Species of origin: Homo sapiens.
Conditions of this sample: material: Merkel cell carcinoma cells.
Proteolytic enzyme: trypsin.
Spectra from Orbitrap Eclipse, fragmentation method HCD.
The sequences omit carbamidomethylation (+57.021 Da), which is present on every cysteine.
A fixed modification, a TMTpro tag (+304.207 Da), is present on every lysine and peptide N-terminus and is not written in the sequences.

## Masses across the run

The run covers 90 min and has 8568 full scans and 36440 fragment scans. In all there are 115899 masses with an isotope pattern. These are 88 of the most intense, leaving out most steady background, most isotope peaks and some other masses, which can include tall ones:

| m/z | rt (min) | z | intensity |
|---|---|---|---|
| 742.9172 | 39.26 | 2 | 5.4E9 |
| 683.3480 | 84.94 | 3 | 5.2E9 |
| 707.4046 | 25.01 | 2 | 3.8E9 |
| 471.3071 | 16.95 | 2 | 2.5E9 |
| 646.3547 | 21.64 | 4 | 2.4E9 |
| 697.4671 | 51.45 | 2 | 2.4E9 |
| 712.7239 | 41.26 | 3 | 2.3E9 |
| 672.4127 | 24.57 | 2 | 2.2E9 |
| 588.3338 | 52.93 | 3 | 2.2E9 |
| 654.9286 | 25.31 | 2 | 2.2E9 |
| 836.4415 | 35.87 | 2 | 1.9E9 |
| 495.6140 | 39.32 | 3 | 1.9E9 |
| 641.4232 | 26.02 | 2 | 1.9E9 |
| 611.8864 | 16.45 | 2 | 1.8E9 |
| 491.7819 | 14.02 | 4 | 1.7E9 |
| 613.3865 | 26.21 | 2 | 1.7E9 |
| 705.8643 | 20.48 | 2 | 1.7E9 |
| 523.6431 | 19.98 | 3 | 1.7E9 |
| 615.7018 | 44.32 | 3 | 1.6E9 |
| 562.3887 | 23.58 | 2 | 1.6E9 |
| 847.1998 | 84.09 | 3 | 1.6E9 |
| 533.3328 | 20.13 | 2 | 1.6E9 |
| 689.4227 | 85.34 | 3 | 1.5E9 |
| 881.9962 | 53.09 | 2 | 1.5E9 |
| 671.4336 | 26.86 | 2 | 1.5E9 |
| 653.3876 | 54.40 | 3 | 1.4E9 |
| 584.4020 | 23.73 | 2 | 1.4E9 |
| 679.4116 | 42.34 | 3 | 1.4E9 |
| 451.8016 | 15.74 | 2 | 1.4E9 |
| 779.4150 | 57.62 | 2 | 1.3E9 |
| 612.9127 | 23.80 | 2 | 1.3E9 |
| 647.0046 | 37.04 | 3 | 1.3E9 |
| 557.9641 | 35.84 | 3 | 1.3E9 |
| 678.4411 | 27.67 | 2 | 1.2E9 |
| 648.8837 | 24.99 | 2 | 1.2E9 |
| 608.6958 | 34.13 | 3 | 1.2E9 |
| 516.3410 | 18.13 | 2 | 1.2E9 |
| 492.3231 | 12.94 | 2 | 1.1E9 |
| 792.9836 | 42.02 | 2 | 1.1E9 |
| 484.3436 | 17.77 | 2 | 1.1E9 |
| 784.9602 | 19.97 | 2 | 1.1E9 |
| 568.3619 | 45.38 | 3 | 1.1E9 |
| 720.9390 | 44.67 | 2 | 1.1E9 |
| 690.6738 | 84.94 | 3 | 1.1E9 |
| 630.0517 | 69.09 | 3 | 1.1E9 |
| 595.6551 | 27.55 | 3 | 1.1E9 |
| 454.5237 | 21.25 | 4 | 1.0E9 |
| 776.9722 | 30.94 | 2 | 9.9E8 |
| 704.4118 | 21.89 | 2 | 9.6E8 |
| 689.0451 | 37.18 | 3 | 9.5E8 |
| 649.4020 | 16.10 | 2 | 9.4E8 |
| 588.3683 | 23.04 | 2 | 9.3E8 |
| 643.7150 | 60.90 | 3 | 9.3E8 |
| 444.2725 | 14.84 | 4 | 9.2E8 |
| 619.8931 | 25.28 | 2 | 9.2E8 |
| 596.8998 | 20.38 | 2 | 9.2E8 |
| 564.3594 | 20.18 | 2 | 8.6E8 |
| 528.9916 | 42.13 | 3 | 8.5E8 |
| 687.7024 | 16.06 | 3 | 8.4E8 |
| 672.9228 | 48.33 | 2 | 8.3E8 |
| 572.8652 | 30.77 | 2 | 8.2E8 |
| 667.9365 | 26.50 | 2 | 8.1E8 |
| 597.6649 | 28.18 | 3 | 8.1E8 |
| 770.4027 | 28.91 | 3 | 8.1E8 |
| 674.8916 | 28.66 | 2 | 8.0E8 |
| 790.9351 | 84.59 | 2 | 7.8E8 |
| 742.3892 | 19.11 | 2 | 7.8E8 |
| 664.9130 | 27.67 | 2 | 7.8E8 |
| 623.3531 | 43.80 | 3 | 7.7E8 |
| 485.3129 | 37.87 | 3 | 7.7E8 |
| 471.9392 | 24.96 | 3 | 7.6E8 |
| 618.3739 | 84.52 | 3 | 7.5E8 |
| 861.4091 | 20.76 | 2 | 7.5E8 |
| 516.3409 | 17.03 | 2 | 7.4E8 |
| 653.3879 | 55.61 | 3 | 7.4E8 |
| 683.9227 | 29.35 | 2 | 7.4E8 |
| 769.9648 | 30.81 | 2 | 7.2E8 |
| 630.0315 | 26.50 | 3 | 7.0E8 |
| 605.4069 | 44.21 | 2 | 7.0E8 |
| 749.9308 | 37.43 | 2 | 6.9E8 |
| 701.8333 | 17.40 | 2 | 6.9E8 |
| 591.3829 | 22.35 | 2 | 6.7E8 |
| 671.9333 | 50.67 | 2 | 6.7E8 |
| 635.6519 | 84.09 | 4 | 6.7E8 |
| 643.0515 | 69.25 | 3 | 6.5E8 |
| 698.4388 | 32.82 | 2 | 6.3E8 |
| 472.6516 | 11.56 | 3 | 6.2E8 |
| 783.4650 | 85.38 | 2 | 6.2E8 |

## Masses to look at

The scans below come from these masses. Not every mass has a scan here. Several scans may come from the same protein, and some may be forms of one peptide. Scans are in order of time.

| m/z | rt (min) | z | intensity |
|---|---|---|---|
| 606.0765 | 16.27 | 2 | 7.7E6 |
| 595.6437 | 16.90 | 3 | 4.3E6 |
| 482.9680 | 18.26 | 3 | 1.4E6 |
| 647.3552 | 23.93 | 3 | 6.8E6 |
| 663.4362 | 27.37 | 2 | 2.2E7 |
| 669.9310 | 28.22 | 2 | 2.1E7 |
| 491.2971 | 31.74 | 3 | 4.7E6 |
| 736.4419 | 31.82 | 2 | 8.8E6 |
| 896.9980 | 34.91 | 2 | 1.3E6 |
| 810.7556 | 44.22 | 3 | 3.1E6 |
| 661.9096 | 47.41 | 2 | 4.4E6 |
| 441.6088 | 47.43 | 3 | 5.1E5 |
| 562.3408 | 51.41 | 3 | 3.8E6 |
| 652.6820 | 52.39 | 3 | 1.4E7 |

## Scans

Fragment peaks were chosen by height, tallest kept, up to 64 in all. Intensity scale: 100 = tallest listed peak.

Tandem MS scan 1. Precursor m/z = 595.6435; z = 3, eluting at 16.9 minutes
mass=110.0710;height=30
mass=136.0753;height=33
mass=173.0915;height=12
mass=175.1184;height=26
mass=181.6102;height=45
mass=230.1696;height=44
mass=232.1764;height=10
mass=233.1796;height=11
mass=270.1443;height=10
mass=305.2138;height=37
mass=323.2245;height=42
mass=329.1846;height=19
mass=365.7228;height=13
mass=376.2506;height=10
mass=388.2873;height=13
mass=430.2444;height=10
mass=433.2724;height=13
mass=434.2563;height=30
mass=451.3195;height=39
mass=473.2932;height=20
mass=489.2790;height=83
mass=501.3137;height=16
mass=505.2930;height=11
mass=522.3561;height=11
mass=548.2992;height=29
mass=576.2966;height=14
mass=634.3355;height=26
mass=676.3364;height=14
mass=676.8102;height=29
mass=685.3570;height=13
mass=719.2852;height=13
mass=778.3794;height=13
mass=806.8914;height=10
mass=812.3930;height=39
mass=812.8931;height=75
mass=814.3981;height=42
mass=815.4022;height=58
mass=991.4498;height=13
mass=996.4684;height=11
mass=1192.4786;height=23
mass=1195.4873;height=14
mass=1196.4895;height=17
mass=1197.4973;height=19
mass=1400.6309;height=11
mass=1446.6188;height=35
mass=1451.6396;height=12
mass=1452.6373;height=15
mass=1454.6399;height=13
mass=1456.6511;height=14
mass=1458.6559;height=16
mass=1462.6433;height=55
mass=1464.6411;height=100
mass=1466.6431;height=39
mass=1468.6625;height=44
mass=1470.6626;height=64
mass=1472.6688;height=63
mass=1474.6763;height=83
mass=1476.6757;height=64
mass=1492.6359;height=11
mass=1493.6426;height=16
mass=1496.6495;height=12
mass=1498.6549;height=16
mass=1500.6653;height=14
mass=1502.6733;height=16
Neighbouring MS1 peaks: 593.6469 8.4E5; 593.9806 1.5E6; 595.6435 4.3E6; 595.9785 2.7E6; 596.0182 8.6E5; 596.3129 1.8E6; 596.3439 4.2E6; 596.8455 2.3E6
Candidates, best first:
1) EAEYEESVAK plus a sodium ion in place of a proton (+21.982 Da), site not determined	0.40
Protein: WD repeat-containing protein 3 (WDR3, Q9UNX4), if the peptide is right
Fragment assignments:
mass=110.0710;height=30 ?
mass=136.0753;height=33 imm. Y
mass=173.0915;height=12 ?
mass=175.1184;height=26 ?
mass=181.6102;height=45 ?
mass=230.1696;height=44 ?
mass=232.1764;height=10 ?
mass=233.1796;height=11 ?
mass=270.1443;height=10 ?
mass=305.2138;height=37 whole tag
mass=323.2245;height=42 ?
mass=329.1846;height=19 ?
mass=365.7228;height=13 ?
mass=376.2506;height=10 ?
mass=388.2873;height=13 ?
mass=430.2444;height=10 y5 2+
mass=433.2724;height=13 ?
mass=434.2563;height=30 b1
mass=451.3195;height=39 y1
mass=473.2932;height=20 ?
mass=489.2790;height=83 ?
mass=501.3137;height=16 ?
mass=505.2930;height=11 b2
mass=522.3561;height=11 y2
mass=548.2992;height=29 ?
mass=576.2966;height=14 y7 2+
mass=634.3355;height=26 b3
mass=676.3364;height=14 y9 2+
mass=676.8102;height=29 ?
mass=685.3570;height=13 ?
mass=719.2852;height=13 ?
mass=778.3794;height=13 ?
mass=806.8914;height=10 ?
mass=812.3930;height=39 ?
mass=812.8931;height=75 ?
mass=814.3981;height=42 ?
mass=815.4022;height=58 ?
mass=991.4498;height=13 ?
mass=996.4684;height=11 ?
mass=1192.4786;height=23 ?
mass=1195.4873;height=14 ?
mass=1196.4895;height=17 ?
mass=1197.4973;height=19 ?
mass=1400.6309;height=11 ?
mass=1446.6188;height=35 ?
mass=1451.6396;height=12 ?
mass=1452.6373;height=15 ?
mass=1454.6399;height=13 ?
mass=1456.6511;height=14 ?
mass=1458.6559;height=16 ?
mass=1462.6433;height=55 ?
mass=1464.6411;height=100 ?
mass=1466.6431;height=39 ?
mass=1468.6625;height=44 ?
mass=1470.6626;height=64 ?
mass=1472.6688;height=63 ?
mass=1474.6763;height=83 ?
mass=1476.6757;height=64 ?
mass=1492.6359;height=11 ?
mass=1493.6426;height=16 ?
mass=1496.6495;height=12 ?
mass=1498.6549;height=16 ?
mass=1500.6653;height=14 ?
mass=1502.6733;height=16 ?

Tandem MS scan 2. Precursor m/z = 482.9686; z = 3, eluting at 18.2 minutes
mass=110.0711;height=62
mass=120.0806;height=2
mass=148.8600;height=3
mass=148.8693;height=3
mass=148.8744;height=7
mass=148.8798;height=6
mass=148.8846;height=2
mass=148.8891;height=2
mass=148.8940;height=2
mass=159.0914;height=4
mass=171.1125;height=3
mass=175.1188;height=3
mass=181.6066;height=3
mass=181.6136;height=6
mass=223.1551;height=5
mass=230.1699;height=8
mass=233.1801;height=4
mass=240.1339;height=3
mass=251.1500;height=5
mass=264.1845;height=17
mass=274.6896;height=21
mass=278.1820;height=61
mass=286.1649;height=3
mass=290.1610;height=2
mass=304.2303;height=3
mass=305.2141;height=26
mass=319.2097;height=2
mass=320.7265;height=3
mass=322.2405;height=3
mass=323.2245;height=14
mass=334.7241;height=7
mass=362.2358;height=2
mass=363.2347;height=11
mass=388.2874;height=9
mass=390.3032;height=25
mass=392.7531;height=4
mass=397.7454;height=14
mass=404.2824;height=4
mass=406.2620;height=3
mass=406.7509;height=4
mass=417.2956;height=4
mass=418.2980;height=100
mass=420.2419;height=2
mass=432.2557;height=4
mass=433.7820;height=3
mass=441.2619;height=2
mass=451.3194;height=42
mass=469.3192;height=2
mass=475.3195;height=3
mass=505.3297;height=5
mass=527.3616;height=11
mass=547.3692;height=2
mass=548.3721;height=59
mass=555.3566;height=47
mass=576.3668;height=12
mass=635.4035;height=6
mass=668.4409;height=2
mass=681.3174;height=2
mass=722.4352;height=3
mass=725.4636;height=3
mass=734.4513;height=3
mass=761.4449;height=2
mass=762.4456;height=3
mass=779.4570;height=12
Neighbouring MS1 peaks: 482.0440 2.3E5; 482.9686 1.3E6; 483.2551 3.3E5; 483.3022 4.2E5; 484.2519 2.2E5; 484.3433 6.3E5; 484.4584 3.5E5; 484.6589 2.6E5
Candidates, best first:
1) IHLGSSPK	0.99
Protein: Kinetochore-associated protein DSN1 homolog (DSN1, Q9H410)
Fragment assignments:
mass=110.0711;height=62 imm. H
mass=120.0806;height=2 ?
mass=148.8600;height=3 ?
mass=148.8693;height=3 ?
mass=148.8744;height=7 ?
mass=148.8798;height=6 ?
mass=148.8846;height=2 ?
mass=148.8891;height=2 ?
mass=148.8940;height=2 ?
mass=159.0914;height=4 ?
mass=171.1125;height=3 LG internal
mass=175.1188;height=3 ?
mass=181.6066;height=3 ?
mass=181.6136;height=6 ?
mass=223.1551;height=5 HL-CO internal
mass=230.1699;height=8 ?
mass=233.1801;height=4 ?
mass=240.1339;height=3 ?
mass=251.1500;height=5 HL internal
mass=264.1845;height=17 ?
mass=274.6896;height=21 y2 2+
mass=278.1820;height=61 b2 2+
mass=286.1649;height=3 ?
mass=290.1610;height=2 ?
mass=304.2303;height=3 ?
mass=305.2141;height=26 whole tag
mass=319.2097;height=2 ?
mass=320.7265;height=3 ?
mass=322.2405;height=3 ?
mass=323.2245;height=14 ?
mass=334.7241;height=7 b3 2+
mass=362.2358;height=2 ?
mass=363.2347;height=11 b4 2+
mass=388.2874;height=9 ?
mass=390.3032;height=25 a1
mass=392.7531;height=4 ?
mass=397.7454;height=14 b5-H2O 2+
mass=404.2824;height=4 ?
mass=406.2620;height=3 ?
mass=406.7509;height=4 b5 2+
mass=417.2956;height=4 ?
mass=418.2980;height=100 b1
mass=420.2419;height=2 ?
mass=432.2557;height=4 ?
mass=433.7820;height=3 ?
mass=441.2619;height=2 b6-H2O 2+
mass=451.3194;height=42 y1
mass=469.3192;height=2 ?
mass=475.3195;height=3 ?
mass=505.3297;height=5 ?
mass=527.3616;height=11 a2
mass=547.3692;height=2 ?
mass=548.3721;height=59 y2
mass=555.3566;height=47 b2
mass=576.3668;height=12 ?
mass=635.4035;height=6 y3
mass=668.4409;height=2 b3
mass=681.3174;height=2 ?
mass=722.4352;height=3 y4
mass=725.4636;height=3 b4
mass=734.4513;height=3 ?
mass=761.4449;height=2 y5-H2O
mass=762.4456;height=3 ?
mass=779.4570;height=12 y5

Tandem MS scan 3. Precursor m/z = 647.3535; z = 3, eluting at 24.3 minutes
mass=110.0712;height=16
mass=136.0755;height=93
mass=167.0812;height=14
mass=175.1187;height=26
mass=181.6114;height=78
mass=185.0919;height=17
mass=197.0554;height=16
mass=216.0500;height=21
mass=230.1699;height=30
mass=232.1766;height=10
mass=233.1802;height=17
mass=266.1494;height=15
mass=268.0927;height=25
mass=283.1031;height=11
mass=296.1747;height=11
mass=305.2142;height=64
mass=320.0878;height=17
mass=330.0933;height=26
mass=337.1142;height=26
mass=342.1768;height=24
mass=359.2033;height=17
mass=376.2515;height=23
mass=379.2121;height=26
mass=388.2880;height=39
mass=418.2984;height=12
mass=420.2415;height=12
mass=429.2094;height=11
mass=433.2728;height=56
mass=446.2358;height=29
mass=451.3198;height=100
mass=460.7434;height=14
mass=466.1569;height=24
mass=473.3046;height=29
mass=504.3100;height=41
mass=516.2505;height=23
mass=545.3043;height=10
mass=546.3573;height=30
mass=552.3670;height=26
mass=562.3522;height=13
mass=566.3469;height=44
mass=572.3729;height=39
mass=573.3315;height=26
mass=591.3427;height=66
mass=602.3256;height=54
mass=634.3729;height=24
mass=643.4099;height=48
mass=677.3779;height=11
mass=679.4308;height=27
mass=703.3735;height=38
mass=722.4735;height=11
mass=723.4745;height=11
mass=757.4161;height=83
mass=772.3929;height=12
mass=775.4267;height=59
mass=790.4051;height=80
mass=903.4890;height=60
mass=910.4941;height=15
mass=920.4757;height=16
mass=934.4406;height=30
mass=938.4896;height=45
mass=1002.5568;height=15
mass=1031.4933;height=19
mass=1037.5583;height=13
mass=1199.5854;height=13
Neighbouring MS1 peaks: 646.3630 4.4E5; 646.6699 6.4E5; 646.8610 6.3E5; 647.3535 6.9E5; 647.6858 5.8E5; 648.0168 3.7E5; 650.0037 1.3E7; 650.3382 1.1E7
Candidates, best first:
1) AQSPSYVISTGVSPSR	0.99
Protein: Plakophilin-4 (PKP4, Q99569)
Fragment assignments:
mass=110.0712;height=16 ?
mass=136.0755;height=93 imm. Y
mass=167.0812;height=14 SP-H2O internal
mass=175.1187;height=26 y1
mass=181.6114;height=78 ?
mass=185.0919;height=17 SP internal
mass=197.0554;height=16 ?
mass=216.0500;height=21 ?
mass=230.1699;height=30 ?
mass=232.1766;height=10 ?
mass=233.1802;height=17 ?
mass=266.1494;height=15 ?
mass=268.0927;height=25 ?
mass=283.1031;height=11 ?
mass=296.1747;height=11 ?
mass=305.2142;height=64 whole tag
mass=320.0878;height=17 ?
mass=330.0933;height=26 ?
mass=337.1142;height=26 ?
mass=342.1768;height=24 y3-NH3
mass=359.2033;height=17 y3
mass=376.2515;height=23 b1
mass=379.2121;height=26 ?
mass=388.2880;height=39 ?
mass=418.2984;height=12 ?
mass=420.2415;height=12 ?
mass=429.2094;height=11 y4-NH3
mass=433.2728;height=56 ?
mass=446.2358;height=29 y4
mass=451.3198;height=100 ?
mass=460.7434;height=14 ?
mass=466.1569;height=24 ?
mass=473.3046;height=29 ?
mass=504.3100;height=41 b2
mass=516.2505;height=23 ?
mass=545.3043;height=10 y5
mass=546.3573;height=30 ?
mass=552.3670;height=26 ?
mass=562.3522;height=13 ?
mass=566.3469;height=44 ?
mass=572.3729;height=39 ?
mass=573.3315;height=26 b3-H2O
mass=591.3427;height=66 b3
mass=602.3256;height=54 y6
mass=634.3729;height=24 ?
mass=643.4099;height=48 ?
mass=677.3779;height=11 ?
mass=679.4308;height=27 ?
mass=703.3735;height=38 y7
mass=722.4735;height=11 ?
mass=723.4745;height=11 ?
mass=757.4161;height=83 b5-H2O
mass=772.3929;height=12 y8-H2O
mass=775.4267;height=59 b5
mass=790.4051;height=80 y8
mass=903.4890;height=60 y9
mass=910.4941;height=15 a6
mass=920.4757;height=16 b6-H2O
mass=934.4406;height=30 ?
mass=938.4896;height=45 b6
mass=1002.5568;height=15 y10
mass=1031.4933;height=19 ?
mass=1037.5583;height=13 b7
mass=1199.5854;height=13 ?

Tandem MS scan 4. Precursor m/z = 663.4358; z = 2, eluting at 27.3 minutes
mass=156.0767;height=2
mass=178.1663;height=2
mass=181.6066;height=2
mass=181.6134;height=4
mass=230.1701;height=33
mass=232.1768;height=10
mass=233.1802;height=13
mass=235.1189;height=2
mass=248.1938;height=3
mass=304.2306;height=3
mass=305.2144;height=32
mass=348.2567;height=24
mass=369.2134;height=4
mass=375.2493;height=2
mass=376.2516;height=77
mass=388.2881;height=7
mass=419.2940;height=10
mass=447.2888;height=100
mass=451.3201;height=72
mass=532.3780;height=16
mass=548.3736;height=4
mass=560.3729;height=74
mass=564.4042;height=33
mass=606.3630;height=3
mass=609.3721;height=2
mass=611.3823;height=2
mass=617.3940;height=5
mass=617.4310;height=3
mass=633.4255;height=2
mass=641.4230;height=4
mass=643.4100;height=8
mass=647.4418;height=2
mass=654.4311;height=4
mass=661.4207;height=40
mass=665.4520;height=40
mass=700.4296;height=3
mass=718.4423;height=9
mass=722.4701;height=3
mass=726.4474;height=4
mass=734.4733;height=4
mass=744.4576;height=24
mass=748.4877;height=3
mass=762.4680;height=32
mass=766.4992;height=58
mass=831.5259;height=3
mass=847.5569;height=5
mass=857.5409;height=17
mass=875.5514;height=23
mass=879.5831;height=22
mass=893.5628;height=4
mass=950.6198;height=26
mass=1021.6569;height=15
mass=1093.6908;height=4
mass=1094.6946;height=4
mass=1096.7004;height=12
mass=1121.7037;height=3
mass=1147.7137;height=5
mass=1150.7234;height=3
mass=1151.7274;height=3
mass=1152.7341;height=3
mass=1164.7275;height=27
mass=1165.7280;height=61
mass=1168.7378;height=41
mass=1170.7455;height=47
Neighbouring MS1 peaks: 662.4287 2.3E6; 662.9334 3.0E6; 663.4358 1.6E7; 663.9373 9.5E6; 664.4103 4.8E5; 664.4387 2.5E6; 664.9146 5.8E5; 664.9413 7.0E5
Candidates, best first:
1) AAITTLK	0.99
Protein: WD repeat-containing protein 3 (WDR3, Q9UNX4)
Fragment assignments:
mass=156.0767;height=2 ?
mass=178.1663;height=2 ?
mass=181.6066;height=2 ?
mass=181.6134;height=4 ?
mass=230.1701;height=33 ?
mass=232.1768;height=10 ?
mass=233.1802;height=13 ?
mass=235.1189;height=2 ?
mass=248.1938;height=3 ?
mass=304.2306;height=3 ?
mass=305.2144;height=32 whole tag
mass=348.2567;height=24 a1
mass=369.2134;height=4 ?
mass=375.2493;height=2 ?
mass=376.2516;height=77 b1
mass=388.2881;height=7 ?
mass=419.2940;height=10 a2
mass=447.2888;height=100 b2
mass=451.3201;height=72 y1
mass=532.3780;height=16 a3
mass=548.3736;height=4 ?
mass=560.3729;height=74 b3
mass=564.4042;height=33 y2
mass=606.3630;height=3 ?
mass=609.3721;height=2 ?
mass=611.3823;height=2 ?
mass=617.3940;height=5 ?
mass=617.4310;height=3 ?
mass=633.4255;height=2 a4
mass=641.4230;height=4 ?
mass=643.4100;height=8 b4-H2O
mass=647.4418;height=2 y3-H2O
mass=654.4311;height=4 parent-H2O 2+
mass=661.4207;height=40 b4
mass=665.4520;height=40 y3
mass=700.4296;height=3 ?
mass=718.4423;height=9 ?
mass=722.4701;height=3 ?
mass=726.4474;height=4 ?
mass=734.4733;height=4 a5
mass=744.4576;height=24 b5-H2O
mass=748.4877;height=3 y4-H2O
mass=762.4680;height=32 b5
mass=766.4992;height=58 y4
mass=831.5259;height=3 ?
mass=847.5569;height=5 a6
mass=857.5409;height=17 b6-H2O
mass=875.5514;height=23 b6
mass=879.5831;height=22 y5
mass=893.5628;height=4 ?
mass=950.6198;height=26 y6
mass=1021.6569;height=15 ?
mass=1093.6908;height=4 ?
mass=1094.6946;height=4 ?
mass=1096.7004;height=12 ?
mass=1121.7037;height=3 ?
mass=1147.7137;height=5 ?
mass=1150.7234;height=3 ?
mass=1151.7274;height=3 ?
mass=1152.7341;height=3 ?
mass=1164.7275;height=27 ?
mass=1165.7280;height=61 ?
mass=1168.7378;height=41 ?
mass=1170.7455;height=47 ?

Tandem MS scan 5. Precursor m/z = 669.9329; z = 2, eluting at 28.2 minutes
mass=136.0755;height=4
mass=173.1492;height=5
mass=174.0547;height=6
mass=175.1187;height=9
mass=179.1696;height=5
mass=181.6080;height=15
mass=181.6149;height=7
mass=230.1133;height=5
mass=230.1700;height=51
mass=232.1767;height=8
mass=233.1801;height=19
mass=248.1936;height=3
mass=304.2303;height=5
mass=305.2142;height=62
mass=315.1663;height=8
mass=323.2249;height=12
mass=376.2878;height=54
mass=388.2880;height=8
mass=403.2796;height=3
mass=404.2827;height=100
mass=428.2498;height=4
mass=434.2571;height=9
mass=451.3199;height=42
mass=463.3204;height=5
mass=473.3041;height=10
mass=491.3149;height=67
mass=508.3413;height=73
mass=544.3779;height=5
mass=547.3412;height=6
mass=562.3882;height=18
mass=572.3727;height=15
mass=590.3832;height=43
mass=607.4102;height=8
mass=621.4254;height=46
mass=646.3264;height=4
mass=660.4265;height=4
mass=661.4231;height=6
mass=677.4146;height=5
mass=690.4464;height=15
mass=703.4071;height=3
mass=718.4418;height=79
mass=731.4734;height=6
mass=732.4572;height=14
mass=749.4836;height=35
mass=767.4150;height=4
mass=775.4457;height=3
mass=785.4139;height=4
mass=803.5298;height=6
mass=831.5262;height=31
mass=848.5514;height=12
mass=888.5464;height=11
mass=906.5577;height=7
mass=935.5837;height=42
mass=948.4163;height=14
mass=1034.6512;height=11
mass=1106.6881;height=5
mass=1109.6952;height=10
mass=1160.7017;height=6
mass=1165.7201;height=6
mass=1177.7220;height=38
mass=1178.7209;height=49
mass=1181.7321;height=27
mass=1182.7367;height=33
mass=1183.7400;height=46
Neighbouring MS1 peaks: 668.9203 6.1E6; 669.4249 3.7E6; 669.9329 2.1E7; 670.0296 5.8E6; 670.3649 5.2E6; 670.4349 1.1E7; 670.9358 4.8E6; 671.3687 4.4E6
Candidates, best first:
1) VSVQLGK	0.99
Protein: Kinetochore-associated protein DSN1 homolog (DSN1, Q9H410)
Fragment assignments:
mass=136.0755;height=4 ?
mass=173.1492;height=5 ?
mass=174.0547;height=6 ?
mass=175.1187;height=9 ?
mass=179.1696;height=5 ?
mass=181.6080;height=15 ?
mass=181.6149;height=7 ?
mass=230.1133;height=5 ?
mass=230.1700;height=51 ?
mass=232.1767;height=8 ?
mass=233.1801;height=19 ?
mass=248.1936;height=3 ?
mass=304.2303;height=5 ?
mass=305.2142;height=62 whole tag
mass=315.1663;height=8 SVQ internal
mass=323.2249;height=12 ?
mass=376.2878;height=54 a1
mass=388.2880;height=8 ?
mass=403.2796;height=3 ?
mass=404.2827;height=100 b1
mass=428.2498;height=4 SVQL internal
mass=434.2571;height=9 ?
mass=451.3199;height=42 y1
mass=463.3204;height=5 a2
mass=473.3041;height=10 b2-H2O
mass=491.3149;height=67 b2
mass=508.3413;height=73 y2
mass=544.3779;height=5 ?
mass=547.3412;height=6 ?
mass=562.3882;height=18 a3
mass=572.3727;height=15 b3-H2O
mass=590.3832;height=43 b3
mass=607.4102;height=8 ?
mass=621.4254;height=46 y3
mass=646.3264;height=4 ?
mass=660.4265;height=4 ?
mass=661.4231;height=6 parent-NH3 2+
mass=677.4146;height=5 ?
mass=690.4464;height=15 a4
mass=703.4071;height=3 ?
mass=718.4418;height=79 b4
mass=731.4734;height=6 y4-H2O
mass=732.4572;height=14 y4-NH3
mass=749.4836;height=35 y4
mass=767.4150;height=4 ?
mass=775.4457;height=3 ?
mass=785.4139;height=4 ?
mass=803.5298;height=6 a5
mass=831.5262;height=31 b5
mass=848.5514;height=12 y5
mass=888.5464;height=11 b6
mass=906.5577;height=7 ?
mass=935.5837;height=42 y6
mass=948.4163;height=14 ?
mass=1034.6512;height=11 ?
mass=1106.6881;height=5 ?
mass=1109.6952;height=10 ?
mass=1160.7017;height=6 ?
mass=1165.7201;height=6 ?
mass=1177.7220;height=38 ?
mass=1178.7209;height=49 ?
mass=1181.7321;height=27 ?
mass=1182.7367;height=33 ?
mass=1183.7400;height=46 ?

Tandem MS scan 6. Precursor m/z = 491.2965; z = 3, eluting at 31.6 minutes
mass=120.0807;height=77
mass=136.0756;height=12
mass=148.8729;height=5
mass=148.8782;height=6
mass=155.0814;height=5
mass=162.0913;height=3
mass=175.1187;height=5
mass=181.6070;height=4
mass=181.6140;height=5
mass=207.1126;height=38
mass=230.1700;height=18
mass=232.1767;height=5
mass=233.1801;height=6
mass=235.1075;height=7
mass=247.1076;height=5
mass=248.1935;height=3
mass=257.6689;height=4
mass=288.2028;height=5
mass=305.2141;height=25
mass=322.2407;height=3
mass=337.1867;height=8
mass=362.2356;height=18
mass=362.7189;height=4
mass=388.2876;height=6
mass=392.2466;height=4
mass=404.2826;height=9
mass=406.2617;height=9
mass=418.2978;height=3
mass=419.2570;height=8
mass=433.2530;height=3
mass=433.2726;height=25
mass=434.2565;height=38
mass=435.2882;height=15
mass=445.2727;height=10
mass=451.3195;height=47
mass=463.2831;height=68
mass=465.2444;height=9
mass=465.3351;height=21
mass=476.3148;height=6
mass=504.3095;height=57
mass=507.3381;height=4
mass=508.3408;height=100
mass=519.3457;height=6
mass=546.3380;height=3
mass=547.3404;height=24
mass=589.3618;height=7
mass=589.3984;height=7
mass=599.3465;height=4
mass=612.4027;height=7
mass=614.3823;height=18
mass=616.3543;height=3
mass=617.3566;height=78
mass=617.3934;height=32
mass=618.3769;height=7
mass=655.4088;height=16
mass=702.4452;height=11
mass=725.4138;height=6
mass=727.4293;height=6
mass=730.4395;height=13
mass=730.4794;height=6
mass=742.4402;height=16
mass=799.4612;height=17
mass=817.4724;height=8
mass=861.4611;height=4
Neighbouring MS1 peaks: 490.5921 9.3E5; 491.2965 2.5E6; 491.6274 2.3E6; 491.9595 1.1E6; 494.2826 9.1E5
Candidates, best first:
1) GTPGLSFGK	0.99
Protein: Isobutyryl-CoA dehydrogenase, mitochondrial (ACAD8, Q9UKU7)
Fragment assignments:
mass=120.0807;height=77 imm. F
mass=136.0756;height=12 ?
mass=148.8729;height=5 ?
mass=148.8782;height=6 ?
mass=155.0814;height=5 PG internal
mass=162.0913;height=3 ?
mass=175.1187;height=5 ?
mass=181.6070;height=4 ?
mass=181.6140;height=5 ?
mass=207.1126;height=38 SF-CO internal
mass=230.1700;height=18 ?
mass=232.1767;height=5 ?
mass=233.1801;height=6 ?
mass=235.1075;height=7 SF internal
mass=247.1076;height=5 ?
mass=248.1935;height=3 ?
mass=257.6689;height=4 ?
mass=288.2028;height=5 ?
mass=305.2141;height=25 whole tag
mass=322.2407;height=3 ?
mass=337.1867;height=8 ?
mass=362.2356;height=18 b1
mass=362.7189;height=4 y4-H2O 2+
mass=388.2876;height=6 ?
mass=392.2466;height=4 ?
mass=404.2826;height=9 ?
mass=406.2617;height=9 ?
mass=418.2978;height=3 ?
mass=419.2570;height=8 y5-H2O 2+
mass=433.2530;height=3 ?
mass=433.2726;height=25 ?
mass=434.2565;height=38 ?
mass=435.2882;height=15 a2
mass=445.2727;height=10 b2-H2O
mass=451.3195;height=47 y1
mass=463.2831;height=68 b2
mass=465.2444;height=9 ?
mass=465.3351;height=21 ?
mass=476.3148;height=6 ?
mass=504.3095;height=57 ?
mass=507.3381;height=4 ?
mass=508.3408;height=100 y2
mass=519.3457;height=6 ?
mass=546.3380;height=3 ?
mass=547.3404;height=24 ?
mass=589.3618;height=7 a4
mass=589.3984;height=7 ?
mass=599.3465;height=4 b4-H2O
mass=612.4027;height=7 ?
mass=614.3823;height=18 ?
mass=616.3543;height=3 ?
mass=617.3566;height=78 b4
mass=617.3934;height=32 ?
mass=618.3769;height=7 ?
mass=655.4088;height=16 y3
mass=702.4452;height=11 a5
mass=725.4138;height=6 y4-NH3
mass=727.4293;height=6 ?
mass=730.4395;height=13 b5
mass=730.4794;height=6 ?
mass=742.4402;height=16 y4
mass=799.4612;height=17 b6-H2O
mass=817.4724;height=8 b6
mass=861.4611;height=4 ?

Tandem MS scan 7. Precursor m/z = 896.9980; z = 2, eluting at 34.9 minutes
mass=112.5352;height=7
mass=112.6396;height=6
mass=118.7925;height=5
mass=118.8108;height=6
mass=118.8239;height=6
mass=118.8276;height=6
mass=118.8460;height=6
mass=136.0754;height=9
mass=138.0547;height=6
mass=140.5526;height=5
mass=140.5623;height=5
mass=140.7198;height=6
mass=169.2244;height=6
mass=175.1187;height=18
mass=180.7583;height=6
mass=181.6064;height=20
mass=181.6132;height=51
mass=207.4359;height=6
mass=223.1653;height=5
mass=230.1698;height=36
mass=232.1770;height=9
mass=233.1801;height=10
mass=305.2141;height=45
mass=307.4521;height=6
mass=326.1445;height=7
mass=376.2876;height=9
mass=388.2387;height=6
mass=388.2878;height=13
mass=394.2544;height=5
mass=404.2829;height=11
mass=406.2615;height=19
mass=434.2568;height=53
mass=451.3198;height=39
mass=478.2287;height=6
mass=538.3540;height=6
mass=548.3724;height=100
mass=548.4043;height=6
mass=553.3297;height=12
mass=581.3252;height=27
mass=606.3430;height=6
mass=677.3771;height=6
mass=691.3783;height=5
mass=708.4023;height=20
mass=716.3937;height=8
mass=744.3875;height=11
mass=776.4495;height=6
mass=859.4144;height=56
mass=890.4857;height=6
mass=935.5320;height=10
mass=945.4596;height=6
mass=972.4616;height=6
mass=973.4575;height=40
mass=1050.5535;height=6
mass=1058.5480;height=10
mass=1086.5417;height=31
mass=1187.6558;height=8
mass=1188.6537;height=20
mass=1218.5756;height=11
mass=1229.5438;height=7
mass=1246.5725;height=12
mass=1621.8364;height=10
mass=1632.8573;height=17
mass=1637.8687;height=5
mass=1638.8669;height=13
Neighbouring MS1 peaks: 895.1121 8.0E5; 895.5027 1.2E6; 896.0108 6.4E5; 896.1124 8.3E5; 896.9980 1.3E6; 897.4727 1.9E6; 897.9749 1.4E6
Candidates, best first:
1) VSDAVQPNNYLIR	0.50
Protein: Plakophilin-4 (PKP4, Q99569), if the peptide is right
Fragment assignments:
mass=112.5352;height=7 ?
mass=112.6396;height=6 ?
mass=118.7925;height=5 ?
mass=118.8108;height=6 ?
mass=118.8239;height=6 ?
mass=118.8276;height=6 ?
mass=118.8460;height=6 ?
mass=136.0754;height=9 imm. Y
mass=138.0547;height=6 ?
mass=140.5526;height=5 ?
mass=140.5623;height=5 ?
mass=140.7198;height=6 ?
mass=169.2244;height=6 ?
mass=175.1187;height=18 y1
mass=180.7583;height=6 ?
mass=181.6064;height=20 ?
mass=181.6132;height=51 ?
mass=207.4359;height=6 ?
mass=223.1653;height=5 ?
mass=230.1698;height=36 ?
mass=232.1770;height=9 ?
mass=233.1801;height=10 ?
mass=305.2141;height=45 whole tag
mass=307.4521;height=6 ?
mass=326.1445;height=7 ?
mass=376.2876;height=9 a1
mass=388.2387;height=6 ?
mass=388.2878;height=13 ?
mass=394.2544;height=5 ?
mass=404.2829;height=11 b1
mass=406.2615;height=19 ?
mass=434.2568;height=53 ?
mass=451.3198;height=39 ?
mass=478.2287;height=6 ?
mass=538.3540;height=6 ?
mass=548.3724;height=100 ?
mass=548.4043;height=6 ?
mass=553.3297;height=12 ?
mass=581.3252;height=27 ?
mass=606.3430;height=6 b3
mass=677.3771;height=6 b4
mass=691.3783;height=5 ?
mass=708.4023;height=20 ?
mass=716.3937;height=8 ?
mass=744.3875;height=11 ?
mass=776.4495;height=6 b5
mass=859.4144;height=56 ?
mass=890.4857;height=6 ?
mass=935.5320;height=10 ?
mass=945.4596;height=6 ?
mass=972.4616;height=6 ?
mass=973.4575;height=40 ?
mass=1050.5535;height=6 ?
mass=1058.5480;height=10 ?
mass=1086.5417;height=31 ?
mass=1187.6558;height=8 y10
mass=1188.6537;height=20 ?
mass=1218.5756;height=11 ?
mass=1229.5438;height=7 ?
mass=1246.5725;height=12 ?
mass=1621.8364;height=10 ?
mass=1632.8573;height=17 ?
mass=1637.8687;height=5 ?
mass=1638.8669;height=13 ?

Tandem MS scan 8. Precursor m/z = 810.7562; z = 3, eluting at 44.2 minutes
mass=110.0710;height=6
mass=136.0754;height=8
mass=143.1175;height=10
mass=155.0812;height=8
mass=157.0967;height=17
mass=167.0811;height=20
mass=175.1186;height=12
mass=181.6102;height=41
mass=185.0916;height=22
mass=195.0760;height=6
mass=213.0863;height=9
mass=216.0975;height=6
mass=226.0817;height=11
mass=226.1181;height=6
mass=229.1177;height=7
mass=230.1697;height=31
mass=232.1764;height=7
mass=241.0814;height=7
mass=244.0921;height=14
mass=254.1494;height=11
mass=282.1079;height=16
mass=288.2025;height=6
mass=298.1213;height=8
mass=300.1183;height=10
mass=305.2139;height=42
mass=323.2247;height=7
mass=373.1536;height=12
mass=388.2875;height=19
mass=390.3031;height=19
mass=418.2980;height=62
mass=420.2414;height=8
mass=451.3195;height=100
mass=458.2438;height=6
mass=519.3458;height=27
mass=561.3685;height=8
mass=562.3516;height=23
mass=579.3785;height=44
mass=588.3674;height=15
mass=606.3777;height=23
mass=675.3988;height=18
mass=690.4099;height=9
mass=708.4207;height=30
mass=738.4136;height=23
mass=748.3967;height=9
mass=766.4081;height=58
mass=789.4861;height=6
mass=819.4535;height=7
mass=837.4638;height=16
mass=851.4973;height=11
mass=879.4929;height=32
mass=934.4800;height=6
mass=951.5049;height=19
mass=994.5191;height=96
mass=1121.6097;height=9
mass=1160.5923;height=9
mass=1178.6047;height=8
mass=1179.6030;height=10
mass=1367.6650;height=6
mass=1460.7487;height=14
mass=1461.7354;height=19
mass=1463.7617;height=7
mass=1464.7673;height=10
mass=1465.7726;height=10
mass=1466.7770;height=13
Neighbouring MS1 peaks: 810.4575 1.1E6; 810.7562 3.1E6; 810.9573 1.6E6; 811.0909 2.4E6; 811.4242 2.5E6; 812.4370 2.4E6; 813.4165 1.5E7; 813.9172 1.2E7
Candidates, best first:
1) LTSCIDPSMGLNEEQK	0.99
Protein: Isobutyryl-CoA dehydrogenase, mitochondrial (ACAD8, Q9UKU7)
Fragment assignments:
mass=110.0710;height=6 ?
mass=136.0754;height=8 ?
mass=143.1175;height=10 ?
mass=155.0812;height=8 ?
mass=157.0967;height=17 PS-CO internal
mass=167.0811;height=20 PS-H2O internal
mass=175.1186;height=12 ?
mass=181.6102;height=41 ?
mass=185.0916;height=22 PS internal
mass=195.0760;height=6 ?
mass=213.0863;height=9 DP internal
mass=216.0975;height=6 NE-CO internal
mass=226.0817;height=11 NE-H2O internal
mass=226.1181;height=6 ?
mass=229.1177;height=7 ID internal
mass=230.1697;height=31 ?
mass=232.1764;height=7 ?
mass=241.0814;height=7 ?
mass=244.0921;height=14 NE internal
mass=254.1494;height=11 ?
mass=282.1079;height=16 DPS-H2O internal
mass=288.2025;height=6 ?
mass=298.1213;height=8 ?
mass=300.1183;height=10 DPS internal
mass=305.2139;height=42 whole tag
mass=323.2247;height=7 ?
mass=373.1536;height=12 PSMG internal
mass=388.2875;height=19 ?
mass=390.3031;height=19 a1
mass=418.2980;height=62 b1
mass=420.2414;height=8 ?
mass=451.3195;height=100 y1
mass=458.2438;height=6 ?
mass=519.3458;height=27 b2
mass=561.3685;height=8 y2-H2O
mass=562.3516;height=23 y2-NH3
mass=579.3785;height=44 y2
mass=588.3674;height=15 b3-H2O
mass=606.3777;height=23 b3
mass=675.3988;height=18 ?
mass=690.4099;height=9 y3-H2O
mass=708.4207;height=30 y3
mass=738.4136;height=23 a4
mass=748.3967;height=9 b4-H2O
mass=766.4081;height=58 b4
mass=789.4861;height=6 ?
mass=819.4535;height=7 y4-H2O
mass=837.4638;height=16 y4
mass=851.4973;height=11 a5
mass=879.4929;height=32 b5
mass=934.4800;height=6 y5-NH3
mass=951.5049;height=19 y5
mass=994.5191;height=96 b6
mass=1121.6097;height=9 y7
mass=1160.5923;height=9 b8-H2O
mass=1178.6047;height=8 b8
mass=1179.6030;height=10 b8 isotope
mass=1367.6650;height=6 ?
mass=1460.7487;height=14 ?
mass=1461.7354;height=19 b11-H2O
mass=1463.7617;height=7 ?
mass=1464.7673;height=10 ?
mass=1465.7726;height=10 ?
mass=1466.7770;height=13 ?

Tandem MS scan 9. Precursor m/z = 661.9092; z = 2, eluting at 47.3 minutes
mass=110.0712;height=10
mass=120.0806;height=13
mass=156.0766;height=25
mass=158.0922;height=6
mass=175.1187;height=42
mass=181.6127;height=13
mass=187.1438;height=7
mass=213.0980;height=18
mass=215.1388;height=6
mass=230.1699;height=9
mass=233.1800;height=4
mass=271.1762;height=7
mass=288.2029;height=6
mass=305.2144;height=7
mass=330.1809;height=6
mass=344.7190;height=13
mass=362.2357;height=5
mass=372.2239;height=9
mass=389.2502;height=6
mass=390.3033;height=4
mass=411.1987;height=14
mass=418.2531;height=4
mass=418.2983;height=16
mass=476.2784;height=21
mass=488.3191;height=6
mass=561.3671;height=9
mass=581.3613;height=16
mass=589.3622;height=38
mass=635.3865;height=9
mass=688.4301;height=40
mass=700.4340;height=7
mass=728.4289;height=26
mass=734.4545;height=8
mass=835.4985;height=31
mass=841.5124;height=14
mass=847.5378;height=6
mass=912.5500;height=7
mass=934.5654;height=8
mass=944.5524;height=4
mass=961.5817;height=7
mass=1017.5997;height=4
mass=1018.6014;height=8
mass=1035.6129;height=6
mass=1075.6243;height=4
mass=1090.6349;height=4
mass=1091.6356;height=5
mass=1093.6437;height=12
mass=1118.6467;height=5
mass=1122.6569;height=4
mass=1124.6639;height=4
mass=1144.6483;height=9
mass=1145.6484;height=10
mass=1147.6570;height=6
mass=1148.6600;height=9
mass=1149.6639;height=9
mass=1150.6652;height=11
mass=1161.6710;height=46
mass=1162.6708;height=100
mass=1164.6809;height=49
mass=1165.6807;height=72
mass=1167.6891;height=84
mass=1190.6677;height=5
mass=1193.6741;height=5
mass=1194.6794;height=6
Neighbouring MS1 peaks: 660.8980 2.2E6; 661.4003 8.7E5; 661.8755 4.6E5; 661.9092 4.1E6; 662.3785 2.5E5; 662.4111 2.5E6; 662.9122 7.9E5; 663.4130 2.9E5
Candidates, best first:
1) GNIVFVTLR	0.99
Protein: WD repeat-containing protein 3 (WDR3, Q9UNX4)
Fragment assignments:
mass=110.0712;height=10 ?
mass=120.0806;height=13 imm. F
mass=156.0766;height=25 ?
mass=158.0922;height=6 y1-NH3
mass=175.1187;height=42 y1
mass=181.6127;height=13 ?
mass=187.1438;height=7 ?
mass=213.0980;height=18 ?
mass=215.1388;height=6 ?
mass=230.1699;height=9 ?
mass=233.1800;height=4 ?
mass=271.1762;height=7 y2-NH3
mass=288.2029;height=6 y2
mass=305.2144;height=7 whole tag
mass=330.1809;height=6 ?
mass=344.7190;height=13 ?
mass=362.2357;height=5 b1
mass=372.2239;height=9 y3-NH3
mass=389.2502;height=6 y3
mass=390.3033;height=4 ?
mass=411.1987;height=14 ?
mass=418.2531;height=4 ?
mass=418.2983;height=16 ?
mass=476.2784;height=21 b2
mass=488.3191;height=6 y4
mass=561.3671;height=9 a3
mass=581.3613;height=16 ?
mass=589.3622;height=38 b3
mass=635.3865;height=9 y5
mass=688.4301;height=40 b4
mass=700.4340;height=7 ?
mass=728.4289;height=26 ?
mass=734.4545;height=8 y6
mass=835.4985;height=31 b5
mass=841.5124;height=14 ?
mass=847.5378;height=6 y7
mass=912.5500;height=7 ?
mass=934.5654;height=8 b6
mass=944.5524;height=4 y8-NH3
mass=961.5817;height=7 y8
mass=1017.5997;height=4 b7-H2O
mass=1018.6014;height=8 ?
mass=1035.6129;height=6 b7
mass=1075.6243;height=4 ?
mass=1090.6349;height=4 ?
mass=1091.6356;height=5 ?
mass=1093.6437;height=12 ?
mass=1118.6467;height=5 ?
mass=1122.6569;height=4 ?
mass=1124.6639;height=4 ?
mass=1144.6483;height=9 ?
mass=1145.6484;height=10 ?
mass=1147.6570;height=6 ?
mass=1148.6600;height=9 ?
mass=1149.6639;height=9 ?
mass=1150.6652;height=11 ?
mass=1161.6710;height=46 ?
mass=1162.6708;height=100 ?
mass=1164.6809;height=49 ?
mass=1165.6807;height=72 ?
mass=1167.6891;height=84 ?
mass=1190.6677;height=5 ?
mass=1193.6741;height=5 ?
mass=1194.6794;height=6 ?

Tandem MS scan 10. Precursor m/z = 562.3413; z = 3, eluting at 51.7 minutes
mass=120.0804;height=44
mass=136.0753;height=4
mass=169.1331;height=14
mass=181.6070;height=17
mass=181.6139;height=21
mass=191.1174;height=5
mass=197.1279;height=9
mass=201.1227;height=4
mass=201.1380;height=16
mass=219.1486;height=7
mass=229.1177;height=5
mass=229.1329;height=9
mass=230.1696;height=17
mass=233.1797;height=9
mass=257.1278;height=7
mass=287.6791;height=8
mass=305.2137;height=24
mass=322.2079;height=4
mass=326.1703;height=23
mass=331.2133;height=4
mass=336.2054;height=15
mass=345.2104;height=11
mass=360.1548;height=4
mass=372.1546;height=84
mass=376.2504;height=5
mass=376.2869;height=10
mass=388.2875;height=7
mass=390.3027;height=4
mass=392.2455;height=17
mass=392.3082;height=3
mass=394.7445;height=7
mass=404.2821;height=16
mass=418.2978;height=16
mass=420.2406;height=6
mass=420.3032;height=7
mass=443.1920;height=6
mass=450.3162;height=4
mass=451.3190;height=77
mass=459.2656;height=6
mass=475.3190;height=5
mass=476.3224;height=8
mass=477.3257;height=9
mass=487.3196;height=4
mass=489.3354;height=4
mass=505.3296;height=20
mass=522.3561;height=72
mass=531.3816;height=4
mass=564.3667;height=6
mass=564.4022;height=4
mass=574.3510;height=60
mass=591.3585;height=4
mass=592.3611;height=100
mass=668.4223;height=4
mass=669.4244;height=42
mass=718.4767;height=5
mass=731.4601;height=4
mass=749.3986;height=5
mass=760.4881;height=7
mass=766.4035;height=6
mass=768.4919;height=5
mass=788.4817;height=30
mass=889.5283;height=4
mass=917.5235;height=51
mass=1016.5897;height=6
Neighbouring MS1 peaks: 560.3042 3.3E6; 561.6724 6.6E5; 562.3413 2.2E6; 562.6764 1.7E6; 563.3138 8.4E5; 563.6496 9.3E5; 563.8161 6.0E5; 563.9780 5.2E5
Candidates, best first:
1) SLSPVEVFAK	0.99
Protein: Kinetochore-associated protein DSN1 homolog (DSN1, Q9H410)
Fragment assignments:
mass=120.0804;height=44 imm. F
mass=136.0753;height=4 ?
mass=169.1331;height=14 PV-CO internal
mass=181.6070;height=17 ?
mass=181.6139;height=21 ?
mass=191.1174;height=5 ?
mass=197.1279;height=9 PV internal
mass=201.1227;height=4 LS internal
mass=201.1380;height=16 ?
mass=219.1486;height=7 ?
mass=229.1177;height=5 VE internal
mass=229.1329;height=9 ?
mass=230.1696;height=17 ?
mass=233.1797;height=9 ?
mass=257.1278;height=7 ?
mass=287.6791;height=8 ?
mass=305.2137;height=24 whole tag
mass=322.2079;height=4 ?
mass=326.1703;height=23 PVE internal
mass=331.2133;height=4 ?
mass=336.2054;height=15 ?
mass=345.2104;height=11 ?
mass=360.1548;height=4 ?
mass=372.1546;height=84 ?
mass=376.2504;height=5 ?
mass=376.2869;height=10 ?
mass=388.2875;height=7 ?
mass=390.3027;height=4 ?
mass=392.2455;height=17 b1
mass=392.3082;height=3 ?
mass=394.7445;height=7 ?
mass=404.2821;height=16 ?
mass=418.2978;height=16 ?
mass=420.2406;height=6 ?
mass=420.3032;height=7 ?
mass=443.1920;height=6 ?
mass=450.3162;height=4 ?
mass=451.3190;height=77 y1
mass=459.2656;height=6 ?
mass=475.3190;height=5 ?
mass=476.3224;height=8 ?
mass=477.3257;height=9 ?
mass=487.3196;height=4 b2-H2O
mass=489.3354;height=4 ?
mass=505.3296;height=20 b2
mass=522.3561;height=72 y2
mass=531.3816;height=4 ?
mass=564.3667;height=6 a3
mass=564.4022;height=4 ?
mass=574.3510;height=60 b3-H2O
mass=591.3585;height=4 ?
mass=592.3611;height=100 b3
mass=668.4223;height=4 ?
mass=669.4244;height=42 y3
mass=718.4767;height=5 ?
mass=731.4601;height=4 ?
mass=749.3986;height=5 ?
mass=760.4881;height=7 a5
mass=766.4035;height=6 ?
mass=768.4919;height=5 y4
mass=788.4817;height=30 b5
mass=889.5283;height=4 a6
mass=917.5235;height=51 b6
mass=1016.5897;height=6 b7

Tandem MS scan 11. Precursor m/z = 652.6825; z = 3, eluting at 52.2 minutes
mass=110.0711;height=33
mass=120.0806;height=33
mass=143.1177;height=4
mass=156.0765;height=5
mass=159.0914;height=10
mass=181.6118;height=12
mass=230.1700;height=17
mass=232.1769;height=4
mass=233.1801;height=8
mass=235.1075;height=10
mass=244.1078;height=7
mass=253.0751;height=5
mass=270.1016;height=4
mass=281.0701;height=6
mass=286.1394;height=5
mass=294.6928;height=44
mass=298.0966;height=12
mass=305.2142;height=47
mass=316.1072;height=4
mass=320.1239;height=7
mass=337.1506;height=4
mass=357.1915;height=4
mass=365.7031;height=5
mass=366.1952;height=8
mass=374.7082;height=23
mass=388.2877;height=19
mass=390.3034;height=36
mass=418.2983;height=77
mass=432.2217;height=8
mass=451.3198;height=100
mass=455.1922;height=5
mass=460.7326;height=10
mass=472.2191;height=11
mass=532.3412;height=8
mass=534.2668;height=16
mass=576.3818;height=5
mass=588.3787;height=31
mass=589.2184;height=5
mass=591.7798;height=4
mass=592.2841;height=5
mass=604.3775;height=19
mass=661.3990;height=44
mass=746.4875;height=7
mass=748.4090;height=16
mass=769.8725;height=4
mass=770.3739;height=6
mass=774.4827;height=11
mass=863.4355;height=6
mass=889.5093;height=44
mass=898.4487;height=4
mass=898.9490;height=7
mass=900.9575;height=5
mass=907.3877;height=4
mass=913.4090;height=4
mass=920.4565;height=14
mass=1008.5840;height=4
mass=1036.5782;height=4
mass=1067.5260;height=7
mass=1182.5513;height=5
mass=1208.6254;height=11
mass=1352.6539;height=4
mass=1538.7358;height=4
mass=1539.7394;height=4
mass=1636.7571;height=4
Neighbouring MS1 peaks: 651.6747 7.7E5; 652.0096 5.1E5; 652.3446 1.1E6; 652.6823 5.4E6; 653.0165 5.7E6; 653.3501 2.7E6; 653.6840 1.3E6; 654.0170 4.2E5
Candidates, best first:
1) IWGLDFGDCHK	0.99
Protein: WD repeat-containing protein 3 (WDR3, Q9UNX4)
Fragment assignments:
mass=110.0711;height=33 imm. H
mass=120.0806;height=33 imm. F
mass=143.1177;height=4 ?
mass=156.0765;height=5 ?
mass=159.0914;height=10 imm. W
mass=181.6118;height=12 ?
mass=230.1700;height=17 ?
mass=232.1769;height=4 ?
mass=233.1801;height=8 ?
mass=235.1075;height=10 ?
mass=244.1078;height=7 WG internal
mass=253.0751;height=5 ?
mass=270.1016;height=4 CH-CO internal
mass=281.0701;height=6 ?
mass=286.1394;height=5 GLD internal
mass=294.6928;height=44 y2 2+
mass=298.0966;height=12 CH internal
mass=305.2142;height=47 whole tag
mass=316.1072;height=4 ?
mass=320.1239;height=7 DFG internal
mass=337.1506;height=4 ?
mass=357.1915;height=4 WGL internal
mass=365.7031;height=5 ?
mass=366.1952;height=8 y3-NH3 2+
mass=374.7082;height=23 y3 2+
mass=388.2877;height=19 ?
mass=390.3034;height=36 a1
mass=418.2983;height=77 b1
mass=432.2217;height=8 y4 2+
mass=451.3198;height=100 y1
mass=455.1922;height=5 ?
mass=460.7326;height=10 y5 2+
mass=472.2191;height=11 WGLD internal
mass=532.3412;height=8 ?
mass=534.2668;height=16 y6 2+
mass=576.3818;height=5 a2
mass=588.3787;height=31 y2
mass=589.2184;height=5 ?
mass=591.7798;height=4 y7 2+
mass=592.2841;height=5 y7 2+ isotope
mass=604.3775;height=19 b2
mass=661.3990;height=44 b3
mass=746.4875;height=7 a4
mass=748.4090;height=16 y3
mass=769.8725;height=4 y10 2+
mass=770.3739;height=6 y10 2+ isotope
mass=774.4827;height=11 b4
mass=863.4355;height=6 y4
mass=889.5093;height=44 b5
mass=898.4487;height=4 ?
mass=898.9490;height=7 ?
mass=900.9575;height=5 ?
mass=907.3877;height=4 ?
mass=913.4090;height=4 ?
mass=920.4565;height=14 y5
mass=1008.5840;height=4 a6
mass=1036.5782;height=4 b6
mass=1067.5260;height=7 y6
mass=1182.5513;height=5 y7
mass=1208.6254;height=11 b8
mass=1352.6539;height=4 y9
mass=1538.7358;height=4 y10
mass=1539.7394;height=4 y10 isotope
mass=1636.7571;height=4 ?

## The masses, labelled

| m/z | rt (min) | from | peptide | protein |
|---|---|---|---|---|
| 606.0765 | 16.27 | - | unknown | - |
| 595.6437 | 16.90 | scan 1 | EAEYEESVAK with a sodium ion in place of a proton (+21.982 Da) (unlocalised) (only a guess) | WDR3, if the peptide is right |
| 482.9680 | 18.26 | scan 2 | IHLGSSPK | DSN1 |
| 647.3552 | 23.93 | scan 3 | AQSPSYVISTGVSPSR | PKP4 |
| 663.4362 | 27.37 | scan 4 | AAITTLK | WDR3 |
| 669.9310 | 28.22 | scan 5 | VSVQLGK | DSN1 |
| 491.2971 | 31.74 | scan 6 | GTPGLSFGK | ACAD8 |
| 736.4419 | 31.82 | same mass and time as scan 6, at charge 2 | GTPGLSFGK | ACAD8 |
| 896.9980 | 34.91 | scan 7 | VSDAVQPNNYLIR (uncertain) | PKP4, if the peptide is right |
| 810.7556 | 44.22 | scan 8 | LTSCIDPSMGLNEEQK | ACAD8 |
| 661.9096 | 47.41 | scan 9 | GNIVFVTLR | WDR3 |
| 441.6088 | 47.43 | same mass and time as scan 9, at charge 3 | GNIVFVTLR | WDR3 |
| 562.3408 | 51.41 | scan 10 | SLSPVEVFAK | DSN1 |
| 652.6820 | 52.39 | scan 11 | IWGLDFGDCHK | WDR3 |

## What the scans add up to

- Scans 2, 5 and 10: 3 peptides of Kinetochore-associated protein DSN1 homolog (DSN1, Q9H410). These scans cover residues 28-37, 53-60 and 316-322 of its 356 residues.
- Scans 4, 9 and 11: 3 peptides of WD repeat-containing protein 3 (WDR3, Q9UNX4). These scans cover residues 24-32, 108-114 and 617-627 of its 943 residues. Scan 1 may belong here too.
- Scans 6 and 8: 2 peptides of Isobutyryl-CoA dehydrogenase, mitochondrial (ACAD8, Q9UKU7). These scans cover residues 31-46 and 223-231 of its 415 residues.